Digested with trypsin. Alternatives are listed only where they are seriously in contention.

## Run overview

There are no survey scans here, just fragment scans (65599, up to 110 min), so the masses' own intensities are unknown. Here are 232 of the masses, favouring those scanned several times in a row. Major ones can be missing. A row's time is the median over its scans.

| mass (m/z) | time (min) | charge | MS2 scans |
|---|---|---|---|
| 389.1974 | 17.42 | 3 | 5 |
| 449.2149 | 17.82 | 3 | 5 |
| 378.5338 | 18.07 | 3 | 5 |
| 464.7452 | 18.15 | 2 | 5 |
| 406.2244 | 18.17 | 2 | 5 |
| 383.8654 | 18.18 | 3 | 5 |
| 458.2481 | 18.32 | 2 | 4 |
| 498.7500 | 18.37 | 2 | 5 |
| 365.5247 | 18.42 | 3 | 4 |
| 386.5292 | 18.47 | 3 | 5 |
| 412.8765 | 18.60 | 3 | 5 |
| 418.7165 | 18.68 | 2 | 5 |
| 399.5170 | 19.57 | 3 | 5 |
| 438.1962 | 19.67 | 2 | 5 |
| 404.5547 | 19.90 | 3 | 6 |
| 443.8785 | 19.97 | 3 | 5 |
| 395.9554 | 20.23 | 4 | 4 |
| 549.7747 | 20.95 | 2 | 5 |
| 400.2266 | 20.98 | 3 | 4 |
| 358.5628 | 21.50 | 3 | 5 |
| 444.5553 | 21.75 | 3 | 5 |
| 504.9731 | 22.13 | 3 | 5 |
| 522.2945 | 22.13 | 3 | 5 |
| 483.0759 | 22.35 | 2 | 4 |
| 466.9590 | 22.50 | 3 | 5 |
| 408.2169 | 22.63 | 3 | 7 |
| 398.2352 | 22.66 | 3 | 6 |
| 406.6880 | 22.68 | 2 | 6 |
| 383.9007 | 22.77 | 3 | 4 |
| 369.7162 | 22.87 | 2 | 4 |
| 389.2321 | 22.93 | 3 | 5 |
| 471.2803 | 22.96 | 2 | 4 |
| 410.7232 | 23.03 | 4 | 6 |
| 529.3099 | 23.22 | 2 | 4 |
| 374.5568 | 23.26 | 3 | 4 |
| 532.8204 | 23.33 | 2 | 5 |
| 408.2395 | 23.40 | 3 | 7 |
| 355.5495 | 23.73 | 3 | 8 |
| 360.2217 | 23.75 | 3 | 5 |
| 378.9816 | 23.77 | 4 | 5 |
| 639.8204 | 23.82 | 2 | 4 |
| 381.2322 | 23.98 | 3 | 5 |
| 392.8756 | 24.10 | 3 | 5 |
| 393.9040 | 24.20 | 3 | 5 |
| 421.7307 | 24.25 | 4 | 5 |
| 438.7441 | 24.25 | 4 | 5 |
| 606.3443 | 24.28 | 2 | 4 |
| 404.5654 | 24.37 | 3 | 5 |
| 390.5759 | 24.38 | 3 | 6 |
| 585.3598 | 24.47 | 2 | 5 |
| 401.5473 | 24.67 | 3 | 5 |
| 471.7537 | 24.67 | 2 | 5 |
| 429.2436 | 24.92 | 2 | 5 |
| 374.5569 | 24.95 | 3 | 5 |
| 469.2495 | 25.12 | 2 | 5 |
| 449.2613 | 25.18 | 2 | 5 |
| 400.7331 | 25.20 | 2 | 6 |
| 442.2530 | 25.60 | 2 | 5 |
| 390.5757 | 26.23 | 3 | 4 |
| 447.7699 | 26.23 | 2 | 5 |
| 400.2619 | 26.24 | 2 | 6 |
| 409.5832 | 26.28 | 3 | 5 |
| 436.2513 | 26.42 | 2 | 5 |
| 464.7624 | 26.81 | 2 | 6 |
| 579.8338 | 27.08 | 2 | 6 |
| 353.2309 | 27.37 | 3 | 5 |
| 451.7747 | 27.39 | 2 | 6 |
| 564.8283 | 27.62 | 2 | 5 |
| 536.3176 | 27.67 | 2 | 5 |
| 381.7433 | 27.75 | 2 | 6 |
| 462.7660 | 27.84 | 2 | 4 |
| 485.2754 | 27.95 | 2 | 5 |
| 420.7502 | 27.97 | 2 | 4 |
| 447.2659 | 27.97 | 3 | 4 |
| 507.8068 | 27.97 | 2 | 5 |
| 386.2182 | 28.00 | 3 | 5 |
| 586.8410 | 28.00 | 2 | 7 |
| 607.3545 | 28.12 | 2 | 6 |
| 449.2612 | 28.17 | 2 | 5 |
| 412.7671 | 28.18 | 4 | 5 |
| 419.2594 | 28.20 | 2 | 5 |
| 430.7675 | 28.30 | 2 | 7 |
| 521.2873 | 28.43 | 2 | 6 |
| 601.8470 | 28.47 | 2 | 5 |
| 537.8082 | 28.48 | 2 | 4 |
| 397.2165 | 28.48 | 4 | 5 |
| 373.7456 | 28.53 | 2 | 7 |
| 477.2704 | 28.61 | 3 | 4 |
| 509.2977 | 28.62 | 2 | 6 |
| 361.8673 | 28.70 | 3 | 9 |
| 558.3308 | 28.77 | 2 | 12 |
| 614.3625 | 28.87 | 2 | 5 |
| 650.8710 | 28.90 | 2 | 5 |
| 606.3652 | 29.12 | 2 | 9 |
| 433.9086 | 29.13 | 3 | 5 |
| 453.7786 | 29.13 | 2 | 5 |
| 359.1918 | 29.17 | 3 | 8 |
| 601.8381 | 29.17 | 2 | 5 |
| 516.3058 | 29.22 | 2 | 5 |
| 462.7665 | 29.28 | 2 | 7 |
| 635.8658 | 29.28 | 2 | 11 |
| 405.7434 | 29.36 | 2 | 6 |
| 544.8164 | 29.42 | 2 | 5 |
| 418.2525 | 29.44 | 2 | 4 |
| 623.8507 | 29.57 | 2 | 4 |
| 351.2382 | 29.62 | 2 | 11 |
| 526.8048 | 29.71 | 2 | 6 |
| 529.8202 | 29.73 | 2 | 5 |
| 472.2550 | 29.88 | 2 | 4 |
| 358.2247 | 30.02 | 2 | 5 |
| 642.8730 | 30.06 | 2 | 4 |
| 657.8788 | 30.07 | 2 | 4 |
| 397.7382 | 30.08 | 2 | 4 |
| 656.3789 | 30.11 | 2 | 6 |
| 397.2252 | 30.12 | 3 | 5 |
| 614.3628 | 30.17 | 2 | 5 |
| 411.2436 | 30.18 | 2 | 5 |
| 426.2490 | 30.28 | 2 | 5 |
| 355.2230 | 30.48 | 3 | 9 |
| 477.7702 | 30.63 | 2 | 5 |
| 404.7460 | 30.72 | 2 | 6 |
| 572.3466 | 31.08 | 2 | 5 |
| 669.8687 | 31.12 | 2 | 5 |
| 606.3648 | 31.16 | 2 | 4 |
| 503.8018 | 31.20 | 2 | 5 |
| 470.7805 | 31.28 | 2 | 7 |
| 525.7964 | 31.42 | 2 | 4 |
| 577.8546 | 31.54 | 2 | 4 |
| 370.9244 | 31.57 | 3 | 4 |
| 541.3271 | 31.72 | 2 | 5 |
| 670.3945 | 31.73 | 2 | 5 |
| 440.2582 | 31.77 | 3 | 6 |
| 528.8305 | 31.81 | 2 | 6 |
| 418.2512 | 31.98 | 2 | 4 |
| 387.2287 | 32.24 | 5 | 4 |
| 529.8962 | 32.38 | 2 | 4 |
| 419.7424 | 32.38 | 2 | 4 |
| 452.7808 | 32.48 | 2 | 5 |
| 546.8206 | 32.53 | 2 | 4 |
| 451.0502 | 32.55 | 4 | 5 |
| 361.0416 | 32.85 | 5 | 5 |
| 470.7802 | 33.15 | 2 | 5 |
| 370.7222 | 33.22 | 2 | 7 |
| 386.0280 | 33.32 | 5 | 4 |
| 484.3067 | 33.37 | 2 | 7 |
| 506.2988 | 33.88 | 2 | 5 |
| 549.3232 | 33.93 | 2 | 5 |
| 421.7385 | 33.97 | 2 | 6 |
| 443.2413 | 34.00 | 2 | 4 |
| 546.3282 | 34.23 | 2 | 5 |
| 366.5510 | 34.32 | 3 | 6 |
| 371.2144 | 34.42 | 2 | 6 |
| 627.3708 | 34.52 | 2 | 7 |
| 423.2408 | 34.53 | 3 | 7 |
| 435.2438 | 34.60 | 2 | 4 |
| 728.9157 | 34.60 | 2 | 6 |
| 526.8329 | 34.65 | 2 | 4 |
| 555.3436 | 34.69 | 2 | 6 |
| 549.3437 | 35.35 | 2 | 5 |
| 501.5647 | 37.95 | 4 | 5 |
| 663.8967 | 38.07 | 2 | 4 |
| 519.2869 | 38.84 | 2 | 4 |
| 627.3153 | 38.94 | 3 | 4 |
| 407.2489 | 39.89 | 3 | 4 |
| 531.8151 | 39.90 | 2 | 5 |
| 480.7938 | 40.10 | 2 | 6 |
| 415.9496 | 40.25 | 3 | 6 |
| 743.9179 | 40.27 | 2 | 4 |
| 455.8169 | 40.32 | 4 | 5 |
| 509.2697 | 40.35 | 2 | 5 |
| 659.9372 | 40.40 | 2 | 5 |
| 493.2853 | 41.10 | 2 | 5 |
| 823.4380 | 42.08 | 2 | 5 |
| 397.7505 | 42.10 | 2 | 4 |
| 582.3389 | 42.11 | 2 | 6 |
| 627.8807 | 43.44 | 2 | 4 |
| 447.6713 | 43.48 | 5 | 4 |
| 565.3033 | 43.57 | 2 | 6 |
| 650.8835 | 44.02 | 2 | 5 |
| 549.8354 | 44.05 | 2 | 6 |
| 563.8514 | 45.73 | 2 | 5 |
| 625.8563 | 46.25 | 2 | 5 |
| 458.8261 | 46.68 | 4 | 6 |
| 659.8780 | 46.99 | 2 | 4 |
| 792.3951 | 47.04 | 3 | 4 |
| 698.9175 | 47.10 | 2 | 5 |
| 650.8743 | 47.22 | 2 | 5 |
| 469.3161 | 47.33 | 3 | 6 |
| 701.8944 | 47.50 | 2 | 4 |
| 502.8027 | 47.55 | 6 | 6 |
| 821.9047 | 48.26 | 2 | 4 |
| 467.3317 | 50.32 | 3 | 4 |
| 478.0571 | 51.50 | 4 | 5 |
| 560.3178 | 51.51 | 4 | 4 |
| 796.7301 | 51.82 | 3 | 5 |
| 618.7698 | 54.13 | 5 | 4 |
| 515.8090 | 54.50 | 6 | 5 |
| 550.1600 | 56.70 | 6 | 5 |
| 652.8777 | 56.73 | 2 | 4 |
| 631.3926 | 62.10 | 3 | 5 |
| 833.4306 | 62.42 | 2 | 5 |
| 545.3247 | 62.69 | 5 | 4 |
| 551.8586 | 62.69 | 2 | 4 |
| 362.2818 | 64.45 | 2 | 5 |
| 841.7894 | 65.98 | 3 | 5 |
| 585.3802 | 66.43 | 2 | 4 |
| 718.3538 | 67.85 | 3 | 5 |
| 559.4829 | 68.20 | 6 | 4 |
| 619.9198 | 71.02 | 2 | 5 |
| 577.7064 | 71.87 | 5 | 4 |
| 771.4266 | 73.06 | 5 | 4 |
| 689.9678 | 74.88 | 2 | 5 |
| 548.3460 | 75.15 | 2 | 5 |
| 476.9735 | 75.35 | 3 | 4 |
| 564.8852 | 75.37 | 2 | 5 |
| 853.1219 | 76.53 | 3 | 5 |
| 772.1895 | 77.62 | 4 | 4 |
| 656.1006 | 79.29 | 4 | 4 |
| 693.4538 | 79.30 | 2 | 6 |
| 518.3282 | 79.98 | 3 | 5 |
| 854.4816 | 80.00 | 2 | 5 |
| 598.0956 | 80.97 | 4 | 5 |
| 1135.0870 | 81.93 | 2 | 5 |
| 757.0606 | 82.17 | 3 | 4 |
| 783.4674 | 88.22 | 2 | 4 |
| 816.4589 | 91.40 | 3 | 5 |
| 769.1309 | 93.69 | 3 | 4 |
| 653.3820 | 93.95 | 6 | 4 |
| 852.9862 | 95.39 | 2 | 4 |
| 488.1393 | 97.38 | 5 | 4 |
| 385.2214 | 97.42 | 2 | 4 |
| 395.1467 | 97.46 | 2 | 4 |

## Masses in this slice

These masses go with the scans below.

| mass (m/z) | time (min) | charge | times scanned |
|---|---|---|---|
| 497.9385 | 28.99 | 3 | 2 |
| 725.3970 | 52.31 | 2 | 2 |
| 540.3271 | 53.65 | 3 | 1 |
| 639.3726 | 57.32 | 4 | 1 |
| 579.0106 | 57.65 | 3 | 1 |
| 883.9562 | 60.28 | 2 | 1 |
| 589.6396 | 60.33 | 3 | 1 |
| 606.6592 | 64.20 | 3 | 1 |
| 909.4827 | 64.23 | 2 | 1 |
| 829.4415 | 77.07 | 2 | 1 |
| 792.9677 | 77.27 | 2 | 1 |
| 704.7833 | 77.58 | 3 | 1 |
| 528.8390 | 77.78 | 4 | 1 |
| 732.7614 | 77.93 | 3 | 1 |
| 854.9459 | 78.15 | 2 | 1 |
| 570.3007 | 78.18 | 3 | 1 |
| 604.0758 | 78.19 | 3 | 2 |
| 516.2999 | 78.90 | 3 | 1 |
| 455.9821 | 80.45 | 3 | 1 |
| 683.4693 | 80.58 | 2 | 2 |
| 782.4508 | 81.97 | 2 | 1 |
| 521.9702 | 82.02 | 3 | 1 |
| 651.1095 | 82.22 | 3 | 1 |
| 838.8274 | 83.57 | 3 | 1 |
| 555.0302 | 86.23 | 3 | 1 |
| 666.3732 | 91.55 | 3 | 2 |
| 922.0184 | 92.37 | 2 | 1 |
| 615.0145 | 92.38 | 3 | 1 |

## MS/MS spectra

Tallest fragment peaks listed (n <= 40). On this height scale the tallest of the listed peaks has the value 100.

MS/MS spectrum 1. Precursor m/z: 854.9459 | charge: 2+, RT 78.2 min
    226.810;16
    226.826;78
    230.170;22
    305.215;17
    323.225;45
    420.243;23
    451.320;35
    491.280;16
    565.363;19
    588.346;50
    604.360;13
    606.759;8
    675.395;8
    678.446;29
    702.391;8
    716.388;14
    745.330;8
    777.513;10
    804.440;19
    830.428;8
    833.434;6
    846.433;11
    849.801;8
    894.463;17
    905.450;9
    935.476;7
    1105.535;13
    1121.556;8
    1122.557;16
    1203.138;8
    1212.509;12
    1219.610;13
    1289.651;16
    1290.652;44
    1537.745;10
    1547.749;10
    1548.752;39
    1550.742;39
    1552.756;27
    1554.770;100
Best hit: [TMTpro]-DALAEMADITAAGR, probability 0.99
Fragment annotation:
* 305.215 = whole tag
* 420.243 = b(1)
* 491.280 = b(2)
* 588.346 = y(6)
* 604.360 = b(3)
* 675.395 = b(4)
* 804.440 = b(5)
* 846.433 = p-NH3 2+
* 905.450 = y(9)
* 935.476 = b(6)
* 1105.535 = y(11)
* 1121.556 = b(8)
* 1289.651 = y(13)

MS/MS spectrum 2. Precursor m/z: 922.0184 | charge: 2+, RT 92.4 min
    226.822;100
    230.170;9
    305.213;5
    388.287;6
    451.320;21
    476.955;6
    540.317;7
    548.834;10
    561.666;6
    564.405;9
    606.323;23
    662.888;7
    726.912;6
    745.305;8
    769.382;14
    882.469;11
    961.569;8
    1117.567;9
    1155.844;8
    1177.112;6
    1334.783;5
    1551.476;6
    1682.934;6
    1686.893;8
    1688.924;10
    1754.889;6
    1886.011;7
Best hit: [TMTpro]-WDYIFSYIK[TMTpro], probability 0.99
Fragment annotation:
* 305.213 = whole tag
* 451.320 = y(1)
* 564.405 = y(2)
* 606.323 = b(2)
* 769.382 = b(3)
* 882.469 = b(4)
* 961.569 = y(5)

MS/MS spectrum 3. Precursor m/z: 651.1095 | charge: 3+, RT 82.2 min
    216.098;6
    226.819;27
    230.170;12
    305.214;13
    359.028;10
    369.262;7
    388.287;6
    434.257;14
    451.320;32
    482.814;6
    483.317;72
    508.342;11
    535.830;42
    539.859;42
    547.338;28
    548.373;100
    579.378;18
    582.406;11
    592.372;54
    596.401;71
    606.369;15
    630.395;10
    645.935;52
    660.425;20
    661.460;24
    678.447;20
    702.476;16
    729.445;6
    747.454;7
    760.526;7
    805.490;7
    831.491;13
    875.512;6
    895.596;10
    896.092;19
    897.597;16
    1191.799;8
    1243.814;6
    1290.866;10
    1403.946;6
Best hit: [TMTpro]-K[TMTpro]IDILVLPK[TMTpro], probability 0.99
Fragment annotation:
* 305.214 = whole tag
* 369.262 = b(1) 2+
* 451.320 = y(1)
* 483.317 = b(3) 2+
* 539.859 = b(4) 2+
* 548.373 = y(2)
* 596.401 = b(5) 2+
* 645.935 = b(6) 2+
* 661.460 = y(3)
* 702.476 = b(7) 2+
* 760.526 = y(4)
* 1191.799 = b(5)
* 1290.866 = b(6)
* 1403.946 = b(7)

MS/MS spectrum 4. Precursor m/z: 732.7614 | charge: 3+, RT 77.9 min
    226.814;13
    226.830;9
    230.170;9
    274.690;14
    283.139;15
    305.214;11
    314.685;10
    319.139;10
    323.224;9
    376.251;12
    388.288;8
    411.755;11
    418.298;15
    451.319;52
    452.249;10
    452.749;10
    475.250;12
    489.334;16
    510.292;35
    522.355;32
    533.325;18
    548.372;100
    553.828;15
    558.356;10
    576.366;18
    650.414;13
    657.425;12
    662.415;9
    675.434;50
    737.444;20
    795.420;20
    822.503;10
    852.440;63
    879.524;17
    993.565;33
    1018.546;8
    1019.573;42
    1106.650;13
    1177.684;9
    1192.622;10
Best hit: [TMTpro]-AISVFGNLAPGQSQAK[TMTpro], probability 0.99
Fragment annotation:
* 283.139 = int(PGQ)
* 305.214 = whole tag
* 319.139 = int(FGN)
* 376.251 = b(1)
* 451.319 = y(1)
* 489.334 = b(2)
* 510.292 = y(7) 2+
* 522.355 = y(2)
* 548.372 = a(3)
* 558.356 = b(3)-H2O
* 576.366 = b(3)
* 650.414 = y(3)
* 657.425 = b(4)-H2O
* 675.434 = b(4)
* 737.444 = y(4)
* 822.503 = b(5)
* 879.524 = b(6)
* 993.565 = b(7)
* 1019.573 = y(7)
* 1106.650 = b(8)
* 1177.684 = b(9)

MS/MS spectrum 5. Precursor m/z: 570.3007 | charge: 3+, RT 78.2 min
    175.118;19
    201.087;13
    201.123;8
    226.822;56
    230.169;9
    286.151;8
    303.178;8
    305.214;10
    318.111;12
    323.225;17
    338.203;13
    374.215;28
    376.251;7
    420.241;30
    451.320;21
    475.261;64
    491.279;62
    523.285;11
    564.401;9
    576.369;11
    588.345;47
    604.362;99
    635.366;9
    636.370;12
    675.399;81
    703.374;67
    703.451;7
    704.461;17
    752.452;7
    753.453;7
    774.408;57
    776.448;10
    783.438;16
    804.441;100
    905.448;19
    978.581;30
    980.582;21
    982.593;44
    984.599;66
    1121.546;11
The same neutral mass as scan 1, in a different charge state and at about the same time. Shared peaks include that scan's b(1), b(2), b(3), b(4), b(5), b(8), y(6) and y(9).
Best hit: [TMTpro]-DALAEMADITAAGR, probability 0.99
Fragment annotation:
* 175.118 = y(1)
* 201.087 = int(AE)
* 286.151 = y(3)-NH3
* 303.178 = y(3)
* 305.214 = whole tag
* 318.111 = int(MAD)
* 374.215 = y(4)
* 420.241 = b(1)
* 475.261 = y(5)
* 491.279 = b(2)
* 576.369 = a(3)
* 588.345 = y(6)
* 604.362 = b(3)
* 675.399 = b(4)
* 703.374 = y(7)
* 774.408 = y(8)
* 776.448 = a(5)
* 804.441 = b(5)
* 905.448 = y(9)
* 1121.546 = b(8)

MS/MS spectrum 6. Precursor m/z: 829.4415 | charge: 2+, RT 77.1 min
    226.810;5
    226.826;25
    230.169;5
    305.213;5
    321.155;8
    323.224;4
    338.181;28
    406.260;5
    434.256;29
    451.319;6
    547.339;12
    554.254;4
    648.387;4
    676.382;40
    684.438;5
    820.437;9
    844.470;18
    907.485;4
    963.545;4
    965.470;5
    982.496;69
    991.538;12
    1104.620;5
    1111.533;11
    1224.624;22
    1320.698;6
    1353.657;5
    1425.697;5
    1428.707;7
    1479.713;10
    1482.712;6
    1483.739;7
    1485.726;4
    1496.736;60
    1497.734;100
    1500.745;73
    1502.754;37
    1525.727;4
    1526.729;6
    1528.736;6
Best hit: [TMTpro]-ELEPAFLSEYR, probability 0.99
Fragment annotation:
* 305.213 = whole tag
* 321.155 = y(2)-NH3
* 338.181 = y(2)
* 406.260 = a(1)
* 434.256 = b(1)
* 547.339 = b(2)
* 554.254 = y(4)
* 648.387 = a(3)
* 676.382 = b(3)
* 820.437 = p-H2O 2+
* 844.470 = b(5)
* 963.545 = a(6)
* 965.470 = y(8)-NH3
* 982.496 = y(8)
* 991.538 = b(6)
* 1104.620 = b(7)
* 1111.533 = y(9)
* 1224.624 = y(10)
* 1320.698 = b(9)

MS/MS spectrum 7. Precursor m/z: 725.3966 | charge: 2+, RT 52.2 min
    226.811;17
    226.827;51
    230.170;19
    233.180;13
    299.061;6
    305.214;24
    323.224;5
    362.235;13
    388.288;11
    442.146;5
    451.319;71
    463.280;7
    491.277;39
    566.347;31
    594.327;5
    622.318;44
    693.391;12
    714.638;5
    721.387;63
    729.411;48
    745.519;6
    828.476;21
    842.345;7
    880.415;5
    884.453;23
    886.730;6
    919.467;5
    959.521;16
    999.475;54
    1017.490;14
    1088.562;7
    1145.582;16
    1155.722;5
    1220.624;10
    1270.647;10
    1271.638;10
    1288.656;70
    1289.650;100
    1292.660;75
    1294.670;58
Best hit: [TMTpro]-GEMVYDK[TMTpro], probability 0.99
Fragment annotation:
* 305.214 = whole tag
* 362.235 = b(1)
* 451.319 = y(1)
* 463.280 = a(2)
* 491.277 = b(2)
* 566.347 = y(2)
* 594.327 = a(3)
* 622.318 = b(3)
* 693.391 = a(4)
* 721.387 = b(4)
* 729.411 = y(3)
* 828.476 = y(4)
* 884.453 = b(5)
* 959.521 = y(5)
* 999.475 = b(6)
* 1088.562 = y(6)

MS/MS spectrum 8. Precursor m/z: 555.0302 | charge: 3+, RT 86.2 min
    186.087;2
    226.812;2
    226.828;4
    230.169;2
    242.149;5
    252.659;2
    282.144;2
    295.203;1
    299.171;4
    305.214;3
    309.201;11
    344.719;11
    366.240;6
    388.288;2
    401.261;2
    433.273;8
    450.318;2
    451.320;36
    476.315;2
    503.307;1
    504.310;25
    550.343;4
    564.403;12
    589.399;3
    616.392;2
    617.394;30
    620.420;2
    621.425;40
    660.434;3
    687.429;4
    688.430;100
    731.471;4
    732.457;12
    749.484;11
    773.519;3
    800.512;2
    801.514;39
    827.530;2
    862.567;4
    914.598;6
Best hit: [TMTpro]-QALAILQGLK[TMTpro], probability 0.99
Fragment annotation:
* 186.087 = int(QG)
* 242.149 = int(LQ)
* 299.171 = int(LQG)
* 305.214 = whole tag
* 433.273 = b(1)
* 451.320 = y(1)
* 476.315 = a(2)
* 504.310 = b(2)
* 564.403 = y(2)
* 589.399 = a(3)
* 617.394 = b(3)
* 621.425 = y(3)
* 660.434 = a(4)
* 688.430 = b(4)
* 731.471 = y(4)-H2O
* 732.457 = y(4)-NH3
* 749.484 = y(4)
* 773.519 = a(5)
* 801.514 = b(5)
* 862.567 = y(5)
* 914.598 = b(6)

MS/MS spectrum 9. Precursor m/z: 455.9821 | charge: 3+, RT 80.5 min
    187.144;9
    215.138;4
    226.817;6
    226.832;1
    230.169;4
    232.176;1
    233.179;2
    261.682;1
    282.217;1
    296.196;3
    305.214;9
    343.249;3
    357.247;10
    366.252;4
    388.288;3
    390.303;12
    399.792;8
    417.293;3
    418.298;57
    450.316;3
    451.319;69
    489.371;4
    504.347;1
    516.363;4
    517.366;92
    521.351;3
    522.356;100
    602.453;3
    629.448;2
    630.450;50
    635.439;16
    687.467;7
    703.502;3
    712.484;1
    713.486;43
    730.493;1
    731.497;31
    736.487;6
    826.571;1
Best hit: [TMTpro]-IVLTLAK[TMTpro], probability 0.99
Fragment annotation:
* 187.144 = int(LT-CO)
* 215.138 = int(LT)
* 261.682 = y(2) 2+
* 305.214 = whole tag
* 390.303 = a(1)
* 418.298 = b(1)
* 451.319 = y(1)
* 489.371 = a(2)
* 504.347 = y(2)-H2O
* 517.366 = b(2)
* 522.356 = y(2)
* 602.453 = a(3)
* 630.450 = b(3)
* 635.439 = y(3)
* 703.502 = a(4)
* 713.486 = b(4)-H2O
* 731.497 = b(4)
* 736.487 = y(4)
* 826.571 = b(5)-H2O

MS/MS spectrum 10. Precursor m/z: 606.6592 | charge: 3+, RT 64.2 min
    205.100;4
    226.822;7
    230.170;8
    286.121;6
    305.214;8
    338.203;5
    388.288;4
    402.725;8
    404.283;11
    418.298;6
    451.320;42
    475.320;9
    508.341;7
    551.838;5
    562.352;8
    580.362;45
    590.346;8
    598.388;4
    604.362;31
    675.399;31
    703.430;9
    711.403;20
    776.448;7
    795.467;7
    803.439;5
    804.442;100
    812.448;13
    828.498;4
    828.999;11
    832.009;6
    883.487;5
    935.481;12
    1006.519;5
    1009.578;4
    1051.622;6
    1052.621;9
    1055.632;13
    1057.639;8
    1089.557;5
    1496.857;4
Best hit: [TMTpro]-VAEAEMATMEK[TMTpro], probability 0.99
Fragment annotation:
* 305.214 = whole tag
* 404.283 = b(1)
* 451.320 = y(1)
* 475.320 = b(2)
* 562.352 = y(2)-H2O
* 580.362 = y(2)
* 604.362 = b(3)
* 675.399 = b(4)
* 711.403 = y(3)
* 776.448 = a(5)
* 804.442 = b(5)
* 812.448 = y(4)
* 883.487 = y(5)
* 935.481 = b(6)
* 1006.519 = b(7)
* 1089.557 = b(8)-H2O

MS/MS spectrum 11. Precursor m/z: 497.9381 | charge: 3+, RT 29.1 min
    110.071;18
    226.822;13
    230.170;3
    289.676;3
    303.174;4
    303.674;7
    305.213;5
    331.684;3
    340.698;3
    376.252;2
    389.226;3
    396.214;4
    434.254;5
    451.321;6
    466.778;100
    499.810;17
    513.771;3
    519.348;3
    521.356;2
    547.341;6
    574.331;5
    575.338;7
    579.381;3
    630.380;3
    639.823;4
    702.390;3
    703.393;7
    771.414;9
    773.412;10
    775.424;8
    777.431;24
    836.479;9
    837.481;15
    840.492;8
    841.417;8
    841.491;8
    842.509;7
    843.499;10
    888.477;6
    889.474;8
Best hit: [TMTpro]-YHGQQGTQIR, probability 0.90
Fragment annotation:
* 110.071 = immonium H
* 303.174 = b(2) 2+
* 305.213 = whole tag
* 331.684 = b(3) 2+
* 574.331 = y(5)
* 702.390 = y(6)

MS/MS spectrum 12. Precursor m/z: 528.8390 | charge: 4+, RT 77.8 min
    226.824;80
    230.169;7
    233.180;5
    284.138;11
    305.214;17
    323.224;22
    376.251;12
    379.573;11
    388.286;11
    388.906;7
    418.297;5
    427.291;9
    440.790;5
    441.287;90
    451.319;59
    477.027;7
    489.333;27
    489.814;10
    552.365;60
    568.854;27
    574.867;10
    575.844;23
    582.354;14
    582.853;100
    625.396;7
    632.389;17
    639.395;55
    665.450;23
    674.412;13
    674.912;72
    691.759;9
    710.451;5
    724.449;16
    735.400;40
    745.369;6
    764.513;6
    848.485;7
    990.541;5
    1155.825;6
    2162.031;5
Best hit: [TMTpro]-SGK[TMTpro]PWIAVITK[TMTpro], probability 0.99
Fragment annotation:
* 284.138 = int(PW)
* 305.214 = whole tag
* 441.287 = b(3) 2+
* 451.319 = y(1)
* 489.814 = b(4) 2+
* 552.365 = y(2)
* 582.853 = b(5) 2+
* 639.395 = b(6) 2+
* 665.450 = y(3)
* 674.912 = b(7) 2+
* 724.449 = b(8) 2+
* 764.513 = y(4)

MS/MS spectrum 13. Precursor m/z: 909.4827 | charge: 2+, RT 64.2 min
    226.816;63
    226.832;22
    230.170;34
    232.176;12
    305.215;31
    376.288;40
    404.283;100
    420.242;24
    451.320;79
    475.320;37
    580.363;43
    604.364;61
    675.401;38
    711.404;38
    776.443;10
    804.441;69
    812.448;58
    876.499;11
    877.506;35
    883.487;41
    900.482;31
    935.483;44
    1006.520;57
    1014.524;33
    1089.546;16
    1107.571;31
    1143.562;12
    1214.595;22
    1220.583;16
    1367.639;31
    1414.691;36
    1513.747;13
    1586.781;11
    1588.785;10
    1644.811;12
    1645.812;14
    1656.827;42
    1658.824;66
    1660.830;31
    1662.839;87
Same neutral mass as scan 10, in a different charge state and at about the same time. Shared peaks include that scan's b(5), b(6), b(7), y(1), y(2), y(3), y(4) and y(5).
Best hit: [TMTpro]-VAEAEMATMEK[TMTpro], probability 0.99
Fragment annotation:
* 305.215 = whole tag
* 376.288 = a(1)
* 404.283 = b(1)
* 451.320 = y(1)
* 475.320 = b(2)
* 580.363 = y(2)
* 604.364 = b(3)
* 675.401 = b(4)
* 711.404 = y(3)
* 776.443 = a(5)
* 804.441 = b(5)
* 812.448 = y(4)
* 883.487 = y(5)
* 900.482 = p-H2O 2+
* 935.483 = b(6)
* 1006.520 = b(7)
* 1014.524 = y(6)
* 1089.546 = b(8)-H2O
* 1107.571 = b(8)
* 1143.562 = y(7)
* 1214.595 = y(8)
* 1367.639 = b(10)
* 1414.691 = y(10)

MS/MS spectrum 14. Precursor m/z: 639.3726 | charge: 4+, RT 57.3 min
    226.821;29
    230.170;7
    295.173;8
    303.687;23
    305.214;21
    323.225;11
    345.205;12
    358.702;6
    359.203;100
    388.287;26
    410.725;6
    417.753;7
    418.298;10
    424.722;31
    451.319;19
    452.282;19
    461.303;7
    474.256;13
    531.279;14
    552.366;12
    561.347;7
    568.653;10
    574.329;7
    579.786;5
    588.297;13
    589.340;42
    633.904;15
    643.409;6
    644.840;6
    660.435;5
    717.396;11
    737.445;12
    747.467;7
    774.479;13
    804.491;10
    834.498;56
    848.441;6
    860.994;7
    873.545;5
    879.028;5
Best hit: [TMTpro]-FHQMVNNLK[TMTpro]PGQTK[TMTpro], probability 0.99
Fragment annotation:
* 295.173 = b(2) 2+
* 305.214 = whole tag
* 359.203 = b(3) 2+
* 417.753 = y(5) 2+
* 424.722 = b(4) 2+
* 451.319 = y(1)
* 452.282 = b(1)
* 474.256 = b(5) 2+
* 531.279 = b(6) 2+
* 552.366 = y(2)
* 561.347 = a(2)
* 574.329 = b(9) 3+
* 579.786 = b(7)-NH3 2+
* 588.297 = b(7) 2+
* 589.340 = b(2)
* 633.904 = y(6) 2+
* 644.840 = b(8) 2+
* 660.435 = int(NLK[TMTpro])
* 717.396 = b(3)
* 737.445 = y(4)
* 747.467 = y(8) 2+
* 774.479 = int(NNLK[TMTpro])
* 804.491 = y(9) 2+
* 834.498 = y(5)
* 848.441 = b(4)
* 860.994 = b(9) 2+

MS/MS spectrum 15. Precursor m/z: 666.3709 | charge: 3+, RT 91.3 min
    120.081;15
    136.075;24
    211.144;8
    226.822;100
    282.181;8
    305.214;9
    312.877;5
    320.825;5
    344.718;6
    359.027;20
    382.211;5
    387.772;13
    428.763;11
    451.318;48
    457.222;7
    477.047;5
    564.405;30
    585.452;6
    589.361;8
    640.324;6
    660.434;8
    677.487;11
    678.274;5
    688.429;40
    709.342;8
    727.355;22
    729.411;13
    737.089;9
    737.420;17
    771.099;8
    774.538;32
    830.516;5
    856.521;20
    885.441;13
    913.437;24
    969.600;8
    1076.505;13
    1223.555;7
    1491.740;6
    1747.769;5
Best hit: [TMTpro]-YDGSWYFPLLK[TMTpro], probability 0.99
Fragment annotation:
* 120.081 = immonium F
* 136.075 = immonium Y
* 211.144 = int(PL)
* 305.214 = whole tag
* 387.772 = y(4) 2+
* 451.318 = y(1)
* 564.405 = y(2)
* 640.324 = b(3)
* 677.487 = y(3)
* 709.342 = b(4)-H2O
* 727.355 = b(4)
* 774.538 = y(4)
* 885.441 = a(5)
* 913.437 = b(5)
* 1076.505 = b(6)
* 1223.555 = b(7)

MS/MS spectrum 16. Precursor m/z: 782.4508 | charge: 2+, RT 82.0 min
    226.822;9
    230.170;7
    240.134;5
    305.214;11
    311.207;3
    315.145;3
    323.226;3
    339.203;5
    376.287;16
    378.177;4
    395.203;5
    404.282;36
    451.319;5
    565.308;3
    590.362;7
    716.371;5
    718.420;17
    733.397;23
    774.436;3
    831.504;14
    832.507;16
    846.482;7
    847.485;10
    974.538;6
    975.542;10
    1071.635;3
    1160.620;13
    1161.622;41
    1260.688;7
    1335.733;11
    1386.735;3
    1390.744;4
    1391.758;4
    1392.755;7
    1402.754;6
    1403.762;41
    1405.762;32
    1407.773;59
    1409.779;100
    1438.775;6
Best hit: [TMTpro]-VWQLPAAVYGR, probability 0.99
Fragment annotation:
* 240.134 = int(PAA)
* 305.214 = whole tag
* 339.203 = int(QLP)
* 376.287 = a(1)
* 378.177 = y(3)-NH3
* 395.203 = y(3)
* 404.282 = b(1)
* 565.308 = y(5)
* 590.362 = b(2)
* 716.371 = y(7)-NH3
* 718.420 = b(3)
* 733.397 = y(7)
* 831.504 = b(4)
* 846.482 = y(8)
* 974.538 = y(9)
* 1160.620 = y(10)

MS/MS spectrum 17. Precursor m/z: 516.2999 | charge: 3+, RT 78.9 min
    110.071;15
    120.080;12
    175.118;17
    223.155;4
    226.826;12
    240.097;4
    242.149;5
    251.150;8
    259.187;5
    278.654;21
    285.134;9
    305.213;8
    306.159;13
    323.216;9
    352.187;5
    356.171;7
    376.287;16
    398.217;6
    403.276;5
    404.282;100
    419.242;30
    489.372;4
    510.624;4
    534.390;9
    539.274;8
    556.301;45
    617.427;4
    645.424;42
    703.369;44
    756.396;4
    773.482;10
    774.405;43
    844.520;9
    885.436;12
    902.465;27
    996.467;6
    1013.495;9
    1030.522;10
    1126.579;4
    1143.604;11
Best hit: [TMTpro]-VLQQAFHLMR, probability 0.99
Fragment annotation:
* 110.071 = immonium H
* 120.080 = immonium F
* 175.118 = y(1)
* 223.155 = int(HL-CO)
* 242.149 = int(LQ)
* 251.150 = int(HL)
* 278.654 = y(4) 2+
* 285.134 = int(FH)
* 305.213 = whole tag
* 306.159 = y(2)
* 352.187 = y(5) 2+
* 356.171 = int(AFH)
* 376.287 = a(1)
* 398.217 = int(FHL)
* 404.282 = b(1)
* 419.242 = y(3)
* 489.372 = a(2)
* 510.624 = p-NH3 3+
* 539.274 = y(4)-NH3
* 556.301 = y(4)
* 617.427 = a(3)
* 645.424 = b(3)
* 703.369 = y(5)
* 773.482 = b(4)
* 774.405 = y(6)
* 844.520 = b(5)
* 885.436 = y(7)-NH3
* 902.465 = y(7)
* 1013.495 = y(8)-NH3
* 1030.522 = y(8)
* 1126.579 = y(9)-NH3
* 1143.604 = y(9)

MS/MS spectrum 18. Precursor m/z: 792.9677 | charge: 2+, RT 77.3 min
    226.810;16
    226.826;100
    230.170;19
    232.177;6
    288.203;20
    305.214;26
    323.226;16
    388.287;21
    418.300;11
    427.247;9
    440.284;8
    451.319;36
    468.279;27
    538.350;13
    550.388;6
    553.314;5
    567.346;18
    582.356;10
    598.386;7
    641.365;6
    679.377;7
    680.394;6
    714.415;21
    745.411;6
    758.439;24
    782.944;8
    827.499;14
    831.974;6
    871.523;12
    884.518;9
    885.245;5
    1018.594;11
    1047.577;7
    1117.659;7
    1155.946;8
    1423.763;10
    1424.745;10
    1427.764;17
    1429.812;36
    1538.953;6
Best hit: [TMTpro]-YVFLGYSK[TMTpro], probability 0.99
Fragment annotation:
* 305.214 = whole tag
* 440.284 = a(1)
* 451.319 = y(1)
* 468.279 = b(1)
* 538.350 = y(2)
* 567.346 = b(2)
* 714.415 = b(3)
* 758.439 = y(4)
* 827.499 = b(4)
* 871.523 = y(5)
* 884.518 = b(5)
* 1018.594 = y(6)
* 1047.577 = b(6)
* 1117.659 = y(7)

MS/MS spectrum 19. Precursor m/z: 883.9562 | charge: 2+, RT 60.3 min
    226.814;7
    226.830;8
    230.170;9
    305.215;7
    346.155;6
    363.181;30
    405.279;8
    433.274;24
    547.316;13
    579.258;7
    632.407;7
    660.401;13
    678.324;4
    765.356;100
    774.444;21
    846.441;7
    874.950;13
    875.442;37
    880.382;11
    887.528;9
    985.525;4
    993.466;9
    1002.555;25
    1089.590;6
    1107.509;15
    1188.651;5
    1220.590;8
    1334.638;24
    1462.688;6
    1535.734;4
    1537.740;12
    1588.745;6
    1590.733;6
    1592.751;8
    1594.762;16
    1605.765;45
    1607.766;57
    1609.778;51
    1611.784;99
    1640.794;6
Best hit: [TMTpro]-QNLNIDSVSEMRG, probability 0.99
Fragment annotation:
* 305.215 = whole tag
* 346.155 = y(3)-NH3
* 363.181 = y(3)
* 405.279 = a(1)
* 433.274 = b(1)
* 547.316 = b(2)
* 579.258 = y(5)
* 632.407 = a(3)
* 660.401 = b(3)
* 678.324 = y(6)
* 765.356 = y(7)
* 774.444 = b(4)
* 846.441 = b(12) 2+
* 874.950 = p-H2O 2+
* 875.442 = p-NH3 2+
* 880.382 = y(8)
* 887.528 = b(5)
* 985.525 = b(6)-NH3
* 993.466 = y(9)
* 1002.555 = b(6)
* 1089.590 = b(7)
* 1107.509 = y(10)
* 1188.651 = b(8)
* 1220.590 = y(11)
* 1334.638 = y(12)

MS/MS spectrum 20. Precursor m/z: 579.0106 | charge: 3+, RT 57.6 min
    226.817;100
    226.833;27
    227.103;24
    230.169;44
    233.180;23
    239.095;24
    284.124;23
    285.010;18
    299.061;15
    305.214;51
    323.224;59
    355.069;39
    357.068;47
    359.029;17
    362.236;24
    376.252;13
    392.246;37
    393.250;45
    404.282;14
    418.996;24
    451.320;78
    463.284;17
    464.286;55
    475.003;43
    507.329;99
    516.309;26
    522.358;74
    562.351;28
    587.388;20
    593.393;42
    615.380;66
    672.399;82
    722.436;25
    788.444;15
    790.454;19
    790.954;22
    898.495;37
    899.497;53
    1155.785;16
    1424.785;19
Best hit: [TMTpro]-GPGVGPEIEAAK[TMTpro] isolated at M+2, probability 0.99
Fragment annotation:
* 284.124 = int(GPE)
* 305.214 = whole tag
* 362.236 = b(1)
* 451.320 = y(1)
* 516.309 = b(3)
* 522.358 = y(2)
* 593.393 = y(3)
* 615.380 = b(4)
* 672.399 = b(5)
* 722.436 = y(4)
* 898.495 = b(7)
* 899.497 = b(7) M+1

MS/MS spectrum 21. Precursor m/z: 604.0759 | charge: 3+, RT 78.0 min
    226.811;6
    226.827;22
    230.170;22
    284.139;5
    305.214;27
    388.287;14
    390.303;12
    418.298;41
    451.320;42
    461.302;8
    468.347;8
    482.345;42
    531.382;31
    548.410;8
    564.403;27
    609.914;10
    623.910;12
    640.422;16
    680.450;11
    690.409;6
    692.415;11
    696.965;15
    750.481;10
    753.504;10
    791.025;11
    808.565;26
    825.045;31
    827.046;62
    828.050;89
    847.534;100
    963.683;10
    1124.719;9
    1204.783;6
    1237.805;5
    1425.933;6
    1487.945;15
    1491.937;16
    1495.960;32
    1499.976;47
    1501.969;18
Best hit: [TMTpro]-LIK[TMTpro]PWLK[TMTpro], probability 0.95
Fragment annotation:
* 284.139 = int(PW)
* 305.214 = whole tag
* 390.303 = a(1)
* 418.298 = b(1)
* 451.320 = y(1)
* 482.345 = b(3) 2+
* 531.382 = b(2)
* 564.403 = y(2)
* 623.910 = b(5) 2+
* 640.422 = y(5) 2+
* 680.450 = b(6) 2+
* 696.965 = y(6) 2+
* 750.481 = y(3)
* 847.534 = y(4)
* 963.683 = b(3)

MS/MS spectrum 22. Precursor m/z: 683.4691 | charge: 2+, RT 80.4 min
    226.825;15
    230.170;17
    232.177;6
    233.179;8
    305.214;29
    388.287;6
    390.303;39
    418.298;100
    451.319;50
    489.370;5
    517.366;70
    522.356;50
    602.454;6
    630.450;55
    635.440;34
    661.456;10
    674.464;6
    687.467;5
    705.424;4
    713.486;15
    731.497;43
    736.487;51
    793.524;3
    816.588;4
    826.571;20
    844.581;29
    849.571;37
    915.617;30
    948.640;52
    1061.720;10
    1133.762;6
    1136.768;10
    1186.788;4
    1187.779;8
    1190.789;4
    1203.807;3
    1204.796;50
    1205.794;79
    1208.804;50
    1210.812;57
The same neutral mass as scan 9, at another charge and at about the same time. Shared peaks include scan 9's b(1), b(2), b(3), b(4), y(1), y(2), y(3) and y(4).
Best hit: [TMTpro]-IVLTLAK[TMTpro], probability 0.99
Fragment annotation:
* 305.214 = whole tag
* 390.303 = a(1)
* 418.298 = b(1)
* 451.319 = y(1)
* 489.370 = a(2)
* 517.366 = b(2)
* 522.356 = y(2)
* 602.454 = a(3)
* 630.450 = b(3)
* 635.440 = y(3)
* 674.464 = p-H2O 2+
* 713.486 = b(4)-H2O
* 731.497 = b(4)
* 736.487 = y(4)
* 816.588 = a(5)
* 826.571 = b(5)-H2O
* 844.581 = b(5)
* 849.571 = y(5)
* 915.617 = b(6)
* 948.640 = y(6)

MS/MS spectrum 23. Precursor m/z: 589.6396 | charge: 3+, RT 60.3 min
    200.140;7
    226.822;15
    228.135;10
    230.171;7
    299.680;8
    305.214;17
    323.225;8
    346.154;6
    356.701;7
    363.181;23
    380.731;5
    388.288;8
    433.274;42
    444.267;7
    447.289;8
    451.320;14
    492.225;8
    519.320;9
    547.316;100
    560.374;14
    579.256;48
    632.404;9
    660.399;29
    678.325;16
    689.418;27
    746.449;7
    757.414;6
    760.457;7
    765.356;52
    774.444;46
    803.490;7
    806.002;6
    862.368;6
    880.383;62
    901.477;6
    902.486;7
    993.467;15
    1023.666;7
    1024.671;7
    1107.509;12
The same neutral mass as scan 19, in a different charge state and at about the same time. Recurring here: that scan's b(4), y(3), y(5), y(6), y(7), y(8), y(9) and y(10).
Best hit: [TMTpro]-QNLNIDSVSEMRG, probability 0.99
Fragment annotation:
* 200.140 = int(NL-CO)
* 228.135 = int(NL)
* 305.214 = whole tag
* 346.154 = y(3)-NH3
* 363.181 = y(3)
* 433.274 = b(1)
* 492.225 = y(4)
* 519.320 = a(2)
* 547.316 = b(2)
* 579.256 = y(5)
* 632.404 = a(3)
* 660.399 = b(3)
* 678.325 = y(6)
* 746.449 = a(4)
* 757.414 = b(4)-NH3
* 765.356 = y(7)
* 774.444 = b(4)
* 862.368 = y(8)-H2O
* 880.383 = y(8)
* 993.467 = y(9)
* 1107.509 = y(10)

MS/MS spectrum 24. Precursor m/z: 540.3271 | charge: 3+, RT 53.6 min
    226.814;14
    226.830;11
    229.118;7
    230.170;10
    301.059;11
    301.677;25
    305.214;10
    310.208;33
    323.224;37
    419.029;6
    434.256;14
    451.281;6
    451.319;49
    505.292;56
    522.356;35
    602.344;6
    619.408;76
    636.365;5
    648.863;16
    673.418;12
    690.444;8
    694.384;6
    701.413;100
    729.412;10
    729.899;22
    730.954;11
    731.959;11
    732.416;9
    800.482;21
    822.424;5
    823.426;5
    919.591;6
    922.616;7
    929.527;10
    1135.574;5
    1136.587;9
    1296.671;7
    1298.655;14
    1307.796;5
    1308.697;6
Best hit: [TMTpro]-EAPVVEAPAK[TMTpro], probability 0.99
Fragment annotation:
* 229.118 = int(VE)
* 305.214 = whole tag
* 310.208 = y(3) 2+
* 434.256 = b(1)
* 451.319 = y(1)
* 505.292 = b(2)
* 522.356 = y(2)
* 602.344 = b(3)
* 619.408 = y(3)
* 673.418 = y(4)-NH3
* 690.444 = y(4)
* 701.413 = b(4)
* 800.482 = b(5)
* 929.527 = b(6)

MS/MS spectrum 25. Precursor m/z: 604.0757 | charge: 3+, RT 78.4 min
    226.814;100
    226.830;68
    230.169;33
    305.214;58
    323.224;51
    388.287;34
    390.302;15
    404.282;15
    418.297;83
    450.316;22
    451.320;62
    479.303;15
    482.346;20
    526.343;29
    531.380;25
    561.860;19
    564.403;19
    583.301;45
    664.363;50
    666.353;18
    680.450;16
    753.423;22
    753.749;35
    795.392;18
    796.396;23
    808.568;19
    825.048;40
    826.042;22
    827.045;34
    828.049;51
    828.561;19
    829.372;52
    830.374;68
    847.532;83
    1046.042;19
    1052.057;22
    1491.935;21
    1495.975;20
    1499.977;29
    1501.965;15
The same precursor as scan 21 and at about the same time. The peaks in common include scan 21's b(1), b(2), b(3) 2+, b(6) 2+, y(1), y(2) and y(4).
Best hit: [TMTpro]-LIK[TMTpro]PWLK[TMTpro], probability 0.95
Fragment annotation:
* 305.214 = whole tag
* 390.302 = a(1)
* 418.297 = b(1)
* 451.320 = y(1)
* 482.346 = b(3) 2+
* 531.380 = b(2)
* 564.403 = y(2)
* 680.450 = b(6) 2+
* 847.532 = y(4)

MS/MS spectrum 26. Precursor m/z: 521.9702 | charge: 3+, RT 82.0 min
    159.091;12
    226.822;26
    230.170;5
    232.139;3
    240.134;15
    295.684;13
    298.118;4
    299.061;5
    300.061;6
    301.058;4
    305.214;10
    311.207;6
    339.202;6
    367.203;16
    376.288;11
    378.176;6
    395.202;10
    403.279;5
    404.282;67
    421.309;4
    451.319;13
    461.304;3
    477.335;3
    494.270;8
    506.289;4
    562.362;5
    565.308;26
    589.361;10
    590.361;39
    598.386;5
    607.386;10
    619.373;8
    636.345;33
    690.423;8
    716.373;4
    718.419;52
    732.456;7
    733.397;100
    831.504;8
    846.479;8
Same neutral mass as scan 16, at another charge and at about the same time. Shared peaks include scan 16's b(1), b(2), b(3), b(4), y(3), y(5), y(7) and y(8).
Best hit: [TMTpro]-VWQLPAAVYGR, probability 0.99
Fragment annotation:
* 159.091 = immonium W
* 232.139 = y(2)
* 240.134 = int(PAA)
* 305.214 = whole tag
* 339.202 = int(QLP)
* 367.203 = y(7) 2+
* 376.288 = a(1)
* 378.176 = y(3)-NH3
* 395.202 = y(3)
* 404.282 = b(1)
* 494.270 = y(4)
* 562.362 = a(2)
* 565.308 = y(5)
* 590.361 = b(2)
* 636.345 = y(6)
* 690.423 = a(3)
* 716.373 = y(7)-NH3
* 718.419 = b(3)
* 733.397 = y(7)
* 831.504 = b(4)
* 846.479 = y(8)

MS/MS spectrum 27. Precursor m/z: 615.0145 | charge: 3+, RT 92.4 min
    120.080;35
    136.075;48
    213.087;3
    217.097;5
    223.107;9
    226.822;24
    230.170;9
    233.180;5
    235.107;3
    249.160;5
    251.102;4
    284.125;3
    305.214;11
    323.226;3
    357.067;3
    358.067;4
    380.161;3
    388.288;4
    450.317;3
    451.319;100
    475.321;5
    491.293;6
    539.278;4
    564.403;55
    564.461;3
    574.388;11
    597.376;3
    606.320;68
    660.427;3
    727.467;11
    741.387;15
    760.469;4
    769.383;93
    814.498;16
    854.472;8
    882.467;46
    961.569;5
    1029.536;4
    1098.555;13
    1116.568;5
Same neutral mass as scan 2, at another charge and at about the same time. Recurring here: that scan's b(2), b(3), b(4), y(1), y(2) and y(5).
Best hit: [TMTpro]-WDYIFSYIK[TMTpro], probability 0.99
Fragment annotation:
* 120.080 = immonium F
* 136.075 = immonium Y
* 217.097 = int(FS-H2O)
* 223.107 = int(SY-CO)
* 235.107 = int(FS)
* 251.102 = int(SY)
* 305.214 = whole tag
* 451.319 = y(1)
* 491.293 = b(1)
* 564.403 = y(2)
* 606.320 = b(2)
* 727.467 = y(3)
* 741.387 = a(3)
* 769.383 = b(3)
* 814.498 = y(4)
* 854.472 = a(4)
* 882.467 = b(4)
* 961.569 = y(5)
* 1029.536 = b(5)
* 1098.555 = b(6)-H2O
* 1116.568 = b(6)

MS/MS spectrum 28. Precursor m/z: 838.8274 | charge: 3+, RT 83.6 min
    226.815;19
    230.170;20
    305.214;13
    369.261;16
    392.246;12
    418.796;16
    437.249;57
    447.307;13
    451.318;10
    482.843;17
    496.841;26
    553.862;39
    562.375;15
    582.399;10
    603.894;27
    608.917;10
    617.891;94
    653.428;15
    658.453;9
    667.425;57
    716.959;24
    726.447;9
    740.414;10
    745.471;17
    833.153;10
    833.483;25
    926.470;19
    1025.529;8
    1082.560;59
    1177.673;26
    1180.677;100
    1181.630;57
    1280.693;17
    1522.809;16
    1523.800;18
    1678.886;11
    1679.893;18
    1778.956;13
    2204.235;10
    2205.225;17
Best hit: [TMTpro]-K[TMTpro]VGVNQVVGVNLFDVYR, probability 0.99
Fragment annotation:
* 305.214 = whole tag
* 369.261 = b(1) 2+
* 418.796 = b(2) 2+
* 437.249 = y(3)
* 447.307 = b(3) 2+
* 496.841 = b(4) 2+
* 553.862 = b(5) 2+
* 617.891 = b(6) 2+
* 667.425 = b(7) 2+
* 716.959 = b(8) 2+
* 745.471 = b(9) 2+
* 833.153 = p-NH3 3+
* 833.483 = p-NH3 3+ M+1
* 926.470 = y(7)
* 1082.560 = y(9)
* 1181.630 = y(10)
* 1280.693 = y(11)
* 1522.809 = y(13)
* 1678.886 = y(15)
* 1679.893 = y(15) M+1

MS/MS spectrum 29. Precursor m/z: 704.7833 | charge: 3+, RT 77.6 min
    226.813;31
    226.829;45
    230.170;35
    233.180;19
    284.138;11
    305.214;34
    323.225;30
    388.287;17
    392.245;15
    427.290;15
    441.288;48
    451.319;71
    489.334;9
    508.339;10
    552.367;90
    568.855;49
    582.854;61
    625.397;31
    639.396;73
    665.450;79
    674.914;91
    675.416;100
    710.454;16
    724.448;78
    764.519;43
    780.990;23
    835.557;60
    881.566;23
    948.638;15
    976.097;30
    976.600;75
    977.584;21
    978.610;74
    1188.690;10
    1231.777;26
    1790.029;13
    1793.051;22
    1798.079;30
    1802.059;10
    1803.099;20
The same neutral mass as scan 12, in a different charge state and at about the same time. Shared peaks include that scan's b(5) 2+, b(6) 2+, b(7) 2+, b(8) 2+, y(1), y(2), y(3) and y(4).
Best hit: [TMTpro]-SGK[TMTpro]PWIAVITK[TMTpro], probability 0.99
Fragment annotation:
* 284.138 = int(PW)
* 305.214 = whole tag
* 392.245 = b(1)
* 441.288 = b(3) 2+
* 451.319 = y(1)
* 552.367 = y(2)
* 582.854 = b(5) 2+
* 639.396 = b(6) 2+
* 665.450 = y(3)
* 674.914 = b(7) 2+
* 675.416 = b(7) 2+ M+1
* 724.448 = b(8) 2+
* 764.519 = y(4)
* 780.990 = b(9) 2+
* 835.557 = y(5)
* 881.566 = b(3)
* 948.638 = y(6)
* 1231.777 = y(8)

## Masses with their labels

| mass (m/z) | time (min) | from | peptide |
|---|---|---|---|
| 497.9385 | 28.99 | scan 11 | [TMTpro]-YHGQQGTQIR |
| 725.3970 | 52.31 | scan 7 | [TMTpro]-GEMVYDK[TMTpro] |
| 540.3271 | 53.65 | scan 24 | [TMTpro]-EAPVVEAPAK[TMTpro] |
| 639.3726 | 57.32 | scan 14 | [TMTpro]-FHQMVNNLK[TMTpro]PGQTK[TMTpro] |
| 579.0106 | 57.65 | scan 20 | [TMTpro]-GPGVGPEIEAAK[TMTpro] isolated at M+2 |
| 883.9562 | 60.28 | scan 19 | [TMTpro]-QNLNIDSVSEMRG |
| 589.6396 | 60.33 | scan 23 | [TMTpro]-QNLNIDSVSEMRG |
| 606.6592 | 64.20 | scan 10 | [TMTpro]-VAEAEMATMEK[TMTpro] |
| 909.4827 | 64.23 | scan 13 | [TMTpro]-VAEAEMATMEK[TMTpro] |
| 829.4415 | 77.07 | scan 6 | [TMTpro]-ELEPAFLSEYR |
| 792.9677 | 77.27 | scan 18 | [TMTpro]-YVFLGYSK[TMTpro] |
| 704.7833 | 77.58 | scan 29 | [TMTpro]-SGK[TMTpro]PWIAVITK[TMTpro] |
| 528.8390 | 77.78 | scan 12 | [TMTpro]-SGK[TMTpro]PWIAVITK[TMTpro] |
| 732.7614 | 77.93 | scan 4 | [TMTpro]-AISVFGNLAPGQSQAK[TMTpro] |
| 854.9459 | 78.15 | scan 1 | [TMTpro]-DALAEMADITAAGR |
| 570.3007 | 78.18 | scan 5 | [TMTpro]-DALAEMADITAAGR |
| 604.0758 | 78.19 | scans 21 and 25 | [TMTpro]-LIK[TMTpro]PWLK[TMTpro] |
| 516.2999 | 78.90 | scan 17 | [TMTpro]-VLQQAFHLMR |
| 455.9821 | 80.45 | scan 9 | [TMTpro]-IVLTLAK[TMTpro] |
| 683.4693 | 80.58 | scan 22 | [TMTpro]-IVLTLAK[TMTpro] |
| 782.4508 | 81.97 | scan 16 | [TMTpro]-VWQLPAAVYGR |
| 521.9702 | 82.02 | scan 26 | [TMTpro]-VWQLPAAVYGR |
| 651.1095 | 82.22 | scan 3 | [TMTpro]-K[TMTpro]IDILVLPK[TMTpro] |
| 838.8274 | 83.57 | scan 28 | [TMTpro]-K[TMTpro]VGVNQVVGVNLFDVYR |
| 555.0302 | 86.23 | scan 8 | [TMTpro]-QALAILQGLK[TMTpro] |
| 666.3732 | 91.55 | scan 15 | [TMTpro]-YDGSWYFPLLK[TMTpro] |
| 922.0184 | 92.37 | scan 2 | [TMTpro]-WDYIFSYIK[TMTpro] |
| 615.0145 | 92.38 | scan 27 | [TMTpro]-WDYIFSYIK[TMTpro] |